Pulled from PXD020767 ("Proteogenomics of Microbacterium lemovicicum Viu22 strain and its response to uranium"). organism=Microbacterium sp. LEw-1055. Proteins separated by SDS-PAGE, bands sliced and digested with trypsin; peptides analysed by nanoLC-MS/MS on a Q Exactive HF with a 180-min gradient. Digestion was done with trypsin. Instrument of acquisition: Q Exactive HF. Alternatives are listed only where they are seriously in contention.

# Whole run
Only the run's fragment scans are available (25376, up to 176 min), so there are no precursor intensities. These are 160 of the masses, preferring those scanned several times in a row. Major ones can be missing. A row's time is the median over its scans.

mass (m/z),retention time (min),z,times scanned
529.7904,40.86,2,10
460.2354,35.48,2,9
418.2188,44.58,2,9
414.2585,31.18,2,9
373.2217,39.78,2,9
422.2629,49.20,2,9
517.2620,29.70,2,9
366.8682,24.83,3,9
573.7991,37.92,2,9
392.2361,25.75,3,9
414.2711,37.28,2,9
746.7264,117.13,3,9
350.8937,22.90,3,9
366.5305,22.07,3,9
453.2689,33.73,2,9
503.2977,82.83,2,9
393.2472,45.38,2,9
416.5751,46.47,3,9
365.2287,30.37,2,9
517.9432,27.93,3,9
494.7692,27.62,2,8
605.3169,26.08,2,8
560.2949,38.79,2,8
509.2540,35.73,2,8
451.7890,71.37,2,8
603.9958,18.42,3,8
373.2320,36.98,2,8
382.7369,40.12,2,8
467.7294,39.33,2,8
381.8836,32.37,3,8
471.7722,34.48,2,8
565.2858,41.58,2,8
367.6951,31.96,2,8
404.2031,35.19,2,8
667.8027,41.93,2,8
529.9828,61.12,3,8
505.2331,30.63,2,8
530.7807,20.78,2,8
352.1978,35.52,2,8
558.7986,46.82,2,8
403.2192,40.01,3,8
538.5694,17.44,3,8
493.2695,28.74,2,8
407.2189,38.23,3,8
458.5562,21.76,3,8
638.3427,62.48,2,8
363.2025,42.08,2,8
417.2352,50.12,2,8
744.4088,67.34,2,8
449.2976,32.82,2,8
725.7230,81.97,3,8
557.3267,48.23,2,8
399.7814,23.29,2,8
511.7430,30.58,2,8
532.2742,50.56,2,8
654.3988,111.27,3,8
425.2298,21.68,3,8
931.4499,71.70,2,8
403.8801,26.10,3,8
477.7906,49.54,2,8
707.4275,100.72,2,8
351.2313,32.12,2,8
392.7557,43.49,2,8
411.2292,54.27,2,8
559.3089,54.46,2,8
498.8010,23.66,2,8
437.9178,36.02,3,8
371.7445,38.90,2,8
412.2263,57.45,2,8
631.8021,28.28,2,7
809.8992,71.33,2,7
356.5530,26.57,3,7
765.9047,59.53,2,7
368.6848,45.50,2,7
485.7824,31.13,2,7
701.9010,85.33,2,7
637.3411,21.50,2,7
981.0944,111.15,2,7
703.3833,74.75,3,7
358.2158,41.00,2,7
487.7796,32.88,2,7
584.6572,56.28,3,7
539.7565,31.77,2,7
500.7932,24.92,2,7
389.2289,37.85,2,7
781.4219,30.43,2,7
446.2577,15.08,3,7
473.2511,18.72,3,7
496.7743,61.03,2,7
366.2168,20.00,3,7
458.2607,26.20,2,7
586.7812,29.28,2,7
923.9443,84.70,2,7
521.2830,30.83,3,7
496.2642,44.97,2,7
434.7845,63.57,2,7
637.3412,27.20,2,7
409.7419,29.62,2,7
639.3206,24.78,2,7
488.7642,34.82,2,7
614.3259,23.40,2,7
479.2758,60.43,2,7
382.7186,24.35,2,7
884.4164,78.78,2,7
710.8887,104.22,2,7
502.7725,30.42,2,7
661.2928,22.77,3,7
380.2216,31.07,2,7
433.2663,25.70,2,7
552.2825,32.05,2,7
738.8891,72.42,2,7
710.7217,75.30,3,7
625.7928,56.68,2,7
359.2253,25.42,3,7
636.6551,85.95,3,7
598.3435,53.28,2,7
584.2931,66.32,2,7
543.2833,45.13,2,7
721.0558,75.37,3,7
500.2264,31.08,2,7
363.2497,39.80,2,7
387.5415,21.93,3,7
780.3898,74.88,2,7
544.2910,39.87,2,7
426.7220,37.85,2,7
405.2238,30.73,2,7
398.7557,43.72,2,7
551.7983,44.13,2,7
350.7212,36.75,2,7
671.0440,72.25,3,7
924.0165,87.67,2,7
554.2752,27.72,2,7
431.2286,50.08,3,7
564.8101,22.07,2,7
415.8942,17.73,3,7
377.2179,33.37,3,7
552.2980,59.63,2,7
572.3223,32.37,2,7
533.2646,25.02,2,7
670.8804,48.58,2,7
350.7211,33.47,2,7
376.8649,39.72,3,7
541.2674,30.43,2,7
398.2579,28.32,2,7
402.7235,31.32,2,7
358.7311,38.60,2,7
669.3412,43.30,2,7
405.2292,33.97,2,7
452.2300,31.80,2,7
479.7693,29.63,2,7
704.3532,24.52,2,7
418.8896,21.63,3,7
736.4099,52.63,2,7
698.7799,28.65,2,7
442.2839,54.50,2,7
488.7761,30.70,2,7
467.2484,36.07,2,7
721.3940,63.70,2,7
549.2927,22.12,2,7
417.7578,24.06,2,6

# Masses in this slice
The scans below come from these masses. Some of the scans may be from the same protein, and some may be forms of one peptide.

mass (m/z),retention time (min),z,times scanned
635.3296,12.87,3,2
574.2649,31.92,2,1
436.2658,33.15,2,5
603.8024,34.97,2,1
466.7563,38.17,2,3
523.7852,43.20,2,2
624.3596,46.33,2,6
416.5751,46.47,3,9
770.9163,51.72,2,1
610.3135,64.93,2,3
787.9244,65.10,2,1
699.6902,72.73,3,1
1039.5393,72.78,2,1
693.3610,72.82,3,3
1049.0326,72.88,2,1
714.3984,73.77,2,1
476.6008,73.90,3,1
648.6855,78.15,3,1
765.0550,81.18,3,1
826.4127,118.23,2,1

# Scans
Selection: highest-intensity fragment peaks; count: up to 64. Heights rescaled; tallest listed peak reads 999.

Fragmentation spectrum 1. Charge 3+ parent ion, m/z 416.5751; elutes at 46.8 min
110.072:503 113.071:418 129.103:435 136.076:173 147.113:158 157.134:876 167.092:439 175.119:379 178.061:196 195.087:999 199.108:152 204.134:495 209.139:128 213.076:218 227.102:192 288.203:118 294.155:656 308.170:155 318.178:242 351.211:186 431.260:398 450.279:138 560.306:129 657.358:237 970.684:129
Annotation:
147.113 y1
204.134 y2
318.178 y3
431.260 y4
560.306 y5
657.358 y6
129.103 y1-H2O
157.134 a2
294.155 internal GHV
308.170 internal IGH
110.072 imm. H
Assignment: AIGHVLPELNGK
Est. probability: 0.99

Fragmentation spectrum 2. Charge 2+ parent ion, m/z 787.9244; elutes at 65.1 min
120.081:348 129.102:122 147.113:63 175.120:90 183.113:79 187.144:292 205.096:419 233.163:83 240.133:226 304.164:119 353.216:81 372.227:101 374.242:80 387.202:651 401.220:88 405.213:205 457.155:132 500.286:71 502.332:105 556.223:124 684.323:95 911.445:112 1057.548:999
Annotation:
147.113 y1
374.242 y3
502.332 y4
1057.548 y9
205.096 b2
304.164 b3
405.213 b4
129.102 y1-H2O
387.202 b4-H2O
500.286 b5-H2O
457.155 internal PDDE
556.223 internal PDDEV
120.081 imm. F
Assignment: FGVTIPDDEVKNLK
Est. probability: 0.99

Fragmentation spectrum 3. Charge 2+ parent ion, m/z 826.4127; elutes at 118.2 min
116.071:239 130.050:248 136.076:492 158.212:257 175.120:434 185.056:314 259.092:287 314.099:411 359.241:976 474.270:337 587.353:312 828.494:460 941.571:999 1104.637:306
Annotation:
175.120 y1
359.241 y3
474.270 y4
587.353 y5
828.494 y7
941.571 y8
1104.637 y9
185.056 b2-H2O
314.099 b3-H2O
259.092 internal EE
136.076 imm. Y
Assignment: DSEESYLQLLDALR
Est. probability: 0.99

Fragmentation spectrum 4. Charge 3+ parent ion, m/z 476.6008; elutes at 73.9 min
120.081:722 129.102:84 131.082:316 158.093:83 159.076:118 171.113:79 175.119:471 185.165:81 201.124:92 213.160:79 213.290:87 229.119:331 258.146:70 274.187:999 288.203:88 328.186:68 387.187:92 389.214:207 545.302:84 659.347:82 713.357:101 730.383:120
Annotation:
175.119 y1
274.187 y2
389.214 y3
545.302 y5
659.347 y6
730.383 y7
159.076 b2
258.146 b3
387.187 b4
158.093 y1-NH3
713.357 y7-NH3
131.082 a2
171.113 internal AV
185.165 internal VL-CO
201.124 internal VE-CO
213.160 internal VL
229.119 internal VE
328.186 internal VEV
Assignment: SAVEVLVANGVDVR
Est. probability: 0.99

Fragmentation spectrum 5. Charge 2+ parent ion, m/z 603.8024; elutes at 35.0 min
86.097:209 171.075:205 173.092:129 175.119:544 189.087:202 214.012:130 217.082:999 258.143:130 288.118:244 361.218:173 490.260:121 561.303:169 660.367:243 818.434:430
Annotation:
175.119 y1
361.218 y3
490.260 y4
561.303 y5
660.367 y6
818.434 y8
217.082 b2
288.118 b3
189.087 a2
173.092 internal AT
258.143 internal SAV
Assignment: TDATSAVAESVR
Est. probability: 0.99

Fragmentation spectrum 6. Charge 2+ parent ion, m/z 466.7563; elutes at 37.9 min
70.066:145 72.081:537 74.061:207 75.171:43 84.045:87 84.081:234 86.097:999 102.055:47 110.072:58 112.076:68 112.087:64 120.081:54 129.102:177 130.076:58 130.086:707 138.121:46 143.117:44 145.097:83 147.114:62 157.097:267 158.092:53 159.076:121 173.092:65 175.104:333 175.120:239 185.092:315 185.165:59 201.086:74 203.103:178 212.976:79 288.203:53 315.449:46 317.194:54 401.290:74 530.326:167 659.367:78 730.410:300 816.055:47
Annotation:
175.120 y1
288.203 y2
401.290 y3
530.326 y4
659.367 y5
730.410 y6
203.103 b2
158.092 y1-NH3
185.092 b2-H2O
74.061 a1
145.097 internal TA-CO
173.092 internal TA
201.086 internal AE
84.045 imm. E-H2O
86.097 imm. L/I
102.055 imm. E
112.087 imm. R-NH3
Assignment: TTAEEILR
Est. probability: 0.99

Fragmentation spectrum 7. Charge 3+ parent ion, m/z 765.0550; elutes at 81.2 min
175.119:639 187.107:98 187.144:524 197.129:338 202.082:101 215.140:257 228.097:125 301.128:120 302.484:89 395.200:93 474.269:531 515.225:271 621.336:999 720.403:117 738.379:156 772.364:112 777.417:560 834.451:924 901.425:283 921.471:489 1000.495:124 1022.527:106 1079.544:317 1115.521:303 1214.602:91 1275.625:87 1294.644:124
Annotation:
175.119 y1
474.269 y4
621.336 y5
720.403 y6
777.417 y7
834.451 y8
921.471 y9
1022.527 y10
1079.544 y11
215.140 b2
738.379 b7
901.425 b8
1000.495 b9
1115.521 b10
1214.602 b11
1275.625 y13-H2O
197.129 b2-H2O
187.144 a2
202.082 internal SGG
301.128 internal HY
395.200 internal SGIH
515.225 internal HYVD
Assignment: LTESGIHYVDVGTSGGVFGLER
Est. probability: 0.99

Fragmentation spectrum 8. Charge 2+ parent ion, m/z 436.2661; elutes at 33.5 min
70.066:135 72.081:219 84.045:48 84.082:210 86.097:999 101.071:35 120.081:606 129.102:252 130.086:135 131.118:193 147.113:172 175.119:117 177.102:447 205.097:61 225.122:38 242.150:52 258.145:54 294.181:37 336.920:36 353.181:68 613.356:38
Annotation: -
Assignment: no confident match

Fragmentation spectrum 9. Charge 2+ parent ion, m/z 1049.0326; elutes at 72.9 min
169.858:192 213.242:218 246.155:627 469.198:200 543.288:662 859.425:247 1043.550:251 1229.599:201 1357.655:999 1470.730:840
Annotation:
246.155 y2
543.288 y5
859.425 y9
1043.550 y11
1229.599 y13
1357.655 y15
1470.730 y16
Assignment: LGNDAGVIGAADLAGASTPAEAR
Est. probability: 0.90

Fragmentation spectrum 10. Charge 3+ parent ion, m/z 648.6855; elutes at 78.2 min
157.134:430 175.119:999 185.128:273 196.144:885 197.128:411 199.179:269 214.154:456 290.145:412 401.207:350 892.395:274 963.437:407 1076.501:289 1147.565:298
Annotation:
175.119 y1
290.145 y2
892.395 y7
963.437 y8
1076.501 y9
1147.565 y10
214.154 a2
157.134 internal LA-CO
185.128 internal LA
Assignment: QILISELALAEKTDEDR
Est. probability: 0.90

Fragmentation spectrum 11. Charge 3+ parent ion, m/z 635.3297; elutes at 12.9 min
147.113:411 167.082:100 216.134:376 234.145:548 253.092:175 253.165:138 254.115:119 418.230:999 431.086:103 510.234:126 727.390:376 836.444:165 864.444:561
Annotation:
147.113 y1
234.145 y2
418.230 y4
727.390 b7
864.444 b8
216.134 y2-H2O
253.165 b2-NH3
836.444 a8
253.092 internal HD
Assignment: LRNANSAHHDSVALPSSK
Est. probability: 0.90

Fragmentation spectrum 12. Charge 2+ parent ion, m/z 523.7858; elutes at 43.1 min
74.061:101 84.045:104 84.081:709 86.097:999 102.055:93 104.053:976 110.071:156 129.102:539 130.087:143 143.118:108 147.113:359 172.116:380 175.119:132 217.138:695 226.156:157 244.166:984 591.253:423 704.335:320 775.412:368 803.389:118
Annotation:
147.113 y1
244.166 y2
591.253 b5
704.335 b6
129.102 y1-H2O
130.087 y1-NH3
226.156 y2-H2O
84.081 imm. K-NH3
86.097 imm. L/I
Assignment: RFGDDLVPK
Est. probability: 0.99

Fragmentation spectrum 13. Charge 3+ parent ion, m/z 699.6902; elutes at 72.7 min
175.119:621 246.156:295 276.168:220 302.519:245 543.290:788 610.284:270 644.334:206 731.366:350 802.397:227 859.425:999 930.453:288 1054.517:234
Same neutral mass as scan 9, in a different charge state and at about the same time. Shared peaks include that scan's y2, y5 and y9.
Annotation:
175.119 y1
246.156 y2
543.290 y5
644.334 y6
731.366 y7
802.397 y8
859.425 y9
930.453 y10
1054.517 b12
610.284 b7-NH3
Assignment: LGNDAGVIGAADLAGASTPAEAR
Est. probability: 0.90

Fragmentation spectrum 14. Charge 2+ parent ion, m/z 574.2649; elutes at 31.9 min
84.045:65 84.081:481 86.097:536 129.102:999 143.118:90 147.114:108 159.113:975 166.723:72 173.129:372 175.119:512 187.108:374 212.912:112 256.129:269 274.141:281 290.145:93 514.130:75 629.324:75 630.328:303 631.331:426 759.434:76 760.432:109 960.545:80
Annotation: -
Assignment: no peptide assigned

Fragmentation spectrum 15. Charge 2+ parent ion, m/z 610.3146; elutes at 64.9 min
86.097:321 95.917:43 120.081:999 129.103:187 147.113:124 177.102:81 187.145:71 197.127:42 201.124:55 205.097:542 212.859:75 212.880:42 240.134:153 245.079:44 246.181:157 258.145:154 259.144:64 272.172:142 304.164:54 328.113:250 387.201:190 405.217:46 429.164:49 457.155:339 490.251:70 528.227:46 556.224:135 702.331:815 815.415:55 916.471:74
Against scan 2, the neutral mass is about 355.22 Da lighter. Recurring here: that scan's b2, b3, b4 and y1. Moved by the same mass: scan 2's y9 to 702.331 (y6 here).
Annotation:
147.113 y1
246.181 y2
490.251 y4
702.331 y6
815.415 y7
916.471 y8
205.097 b2
304.164 b3
405.217 b4
129.103 y1-H2O
387.201 b4-H2O
177.102 a2
201.124 internal VT
240.134 internal GVT-H2O
245.079 internal DE
258.145 internal GVT
328.113 internal PDD
457.155 internal PDDE
556.224 internal PDDEV
86.097 imm. L/I
120.081 imm. F
Assignment: FGVTIPDDEVK
Est. probability: 0.99

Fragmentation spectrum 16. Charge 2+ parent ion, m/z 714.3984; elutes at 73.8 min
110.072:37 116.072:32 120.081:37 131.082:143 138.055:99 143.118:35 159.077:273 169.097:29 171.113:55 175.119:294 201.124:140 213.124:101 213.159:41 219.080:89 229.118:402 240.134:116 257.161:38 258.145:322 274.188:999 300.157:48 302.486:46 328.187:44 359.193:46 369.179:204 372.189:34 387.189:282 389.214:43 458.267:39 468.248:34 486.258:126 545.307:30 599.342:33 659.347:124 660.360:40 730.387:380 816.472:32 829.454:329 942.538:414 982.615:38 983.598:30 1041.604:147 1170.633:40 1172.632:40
Same neutral mass as scan 4, at another charge and at about the same time. The peaks in common include that scan's b3, b4, y1, y2, y3, y5, y6 and y7.
Annotation:
175.119 y1
274.188 y2
389.214 y3
545.307 y5
659.347 y6
730.387 y7
829.454 y8
942.538 y9
1041.604 y10
1170.633 y11
159.077 b2
258.145 b3
387.189 b4
486.258 b5
599.342 b6
257.161 y2-NH3
372.189 y3-NH3
240.134 b3-H2O
369.179 b4-H2O
468.248 b5-H2O
131.082 a2
359.193 a4
143.118 internal AV-CO
171.113 internal AV
201.124 internal VE-CO
213.159 internal VL
229.118 internal VE
300.157 internal AVE
328.187 internal VEV
Assignment: SAVEVLVANGVDVR
Est. probability: 0.99

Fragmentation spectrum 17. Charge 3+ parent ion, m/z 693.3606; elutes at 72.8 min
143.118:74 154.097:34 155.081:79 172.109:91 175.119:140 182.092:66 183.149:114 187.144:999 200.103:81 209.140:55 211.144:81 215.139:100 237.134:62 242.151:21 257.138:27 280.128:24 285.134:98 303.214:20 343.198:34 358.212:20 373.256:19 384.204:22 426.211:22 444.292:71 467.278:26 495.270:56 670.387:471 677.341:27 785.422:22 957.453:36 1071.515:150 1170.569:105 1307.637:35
Annotation:
175.119 y1
373.256 y3
444.292 y4
670.387 y6
785.422 y7
957.453 y9
1071.515 y10
1170.569 y11
1307.637 y12
215.139 b2
343.198 b3
384.204 y7-H2O++
187.144 a2
172.109 internal QA-CO
183.149 internal PI-CO
200.103 internal QA
209.140 internal HV-CO
211.144 internal PI
237.134 internal HV
242.151 internal IQ
257.138 internal FH-CO
285.134 internal FH
358.212 internal PIF
495.270 internal PIFH
Assignment: TIQAPIFHVNGDDPEAVVR
Est. probability: 0.99

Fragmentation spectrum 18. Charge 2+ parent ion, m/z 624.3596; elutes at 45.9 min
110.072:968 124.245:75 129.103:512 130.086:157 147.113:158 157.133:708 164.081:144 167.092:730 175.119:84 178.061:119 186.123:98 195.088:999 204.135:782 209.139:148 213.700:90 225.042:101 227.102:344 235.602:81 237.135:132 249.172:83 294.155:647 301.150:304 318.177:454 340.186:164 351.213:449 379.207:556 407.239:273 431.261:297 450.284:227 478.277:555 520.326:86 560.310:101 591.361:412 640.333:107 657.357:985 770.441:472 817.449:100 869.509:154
The same neutral mass as scan 1, at another charge. Recurring here: scan 1's y1, y2, y3, y4 and y6.
Annotation:
147.113 y1
204.135 y2
318.177 y3
431.261 y4
657.357 y6
770.441 y7
869.509 y8
379.207 b4
478.277 b5
591.361 b6
817.449 b8
129.103 y1-H2O
130.086 y1-NH3
186.123 y2-H2O
301.150 y3-NH3
640.333 y6-NH3
157.133 a2
351.213 a4
450.284 a5
167.092 internal GH-CO
195.088 internal GH
209.139 internal HV-CO
227.102 internal PE
237.135 internal HV
294.155 internal GHV
340.186 internal LPE
407.239 internal IGHV
110.072 imm. H
Assignment: AIGHVLPELNGK
Est. probability: 0.99

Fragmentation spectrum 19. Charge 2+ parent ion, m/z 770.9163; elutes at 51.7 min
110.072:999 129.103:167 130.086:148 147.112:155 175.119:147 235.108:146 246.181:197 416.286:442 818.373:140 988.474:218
Annotation:
147.112 y1
246.181 y2
416.286 y4
818.373 b8
988.474 b10
129.103 y1-H2O
130.086 y1-NH3
110.072 imm. H
Assignment: GADGFRVDVAHGLVK
Est. probability: 0.90

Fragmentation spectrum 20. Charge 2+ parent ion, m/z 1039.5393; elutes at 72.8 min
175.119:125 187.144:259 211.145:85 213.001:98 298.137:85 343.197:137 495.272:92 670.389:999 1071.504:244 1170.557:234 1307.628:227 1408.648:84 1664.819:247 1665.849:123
The same neutral mass as scan 17, at another charge and at about the same time. The peaks in common include that scan's b3, y1, y6, y10, y11 and y12.
Annotation:
175.119 y1
670.389 y6
1071.504 y10
1170.557 y11
1307.628 y12
1664.819 y15
343.197 b3
187.144 a2
211.145 internal PI
298.137 internal PEA
495.272 internal PIFH
Assignment: TIQAPIFHVNGDDPEAVVR
Est. probability: 0.90

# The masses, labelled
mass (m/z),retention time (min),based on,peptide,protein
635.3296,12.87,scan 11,LRNANSAHHDSVALPSSK,-
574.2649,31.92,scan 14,unassigned,-
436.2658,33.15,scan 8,unassigned,-
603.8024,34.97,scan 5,TDATSAVAESVR,-
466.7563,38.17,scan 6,TTAEEILR,Cysteine synthase (A0A147F5J4)
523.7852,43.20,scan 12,RFGDDLVPK,-
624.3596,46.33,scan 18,AIGHVLPELNGK,-
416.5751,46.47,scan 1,AIGHVLPELNGK,-
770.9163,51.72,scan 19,GADGFRVDVAHGLVK,-
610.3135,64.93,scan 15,FGVTIPDDEVK,acpP
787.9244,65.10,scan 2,FGVTIPDDEVKNLK,acpP
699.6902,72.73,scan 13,LGNDAGVIGAADLAGASTPAEAR,-
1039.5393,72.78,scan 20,TIQAPIFHVNGDDPEAVVR,-
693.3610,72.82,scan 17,TIQAPIFHVNGDDPEAVVR,-
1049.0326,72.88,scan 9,LGNDAGVIGAADLAGASTPAEAR,-
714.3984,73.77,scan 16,SAVEVLVANGVDVR,-
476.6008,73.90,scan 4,SAVEVLVANGVDVR,-
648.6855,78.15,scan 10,QILISELALAEKTDEDR,-
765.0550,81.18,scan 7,LTESGIHYVDVGTSGGVFGLER,-
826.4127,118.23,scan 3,DSEESYLQLLDALR,-

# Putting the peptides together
- Scans 2 and 15: 2 peptides of Acyl carrier protein (acpP, A0A147F5P9, Microbacterium testaceum). These scans cover residues 55-68 of its 82 residues.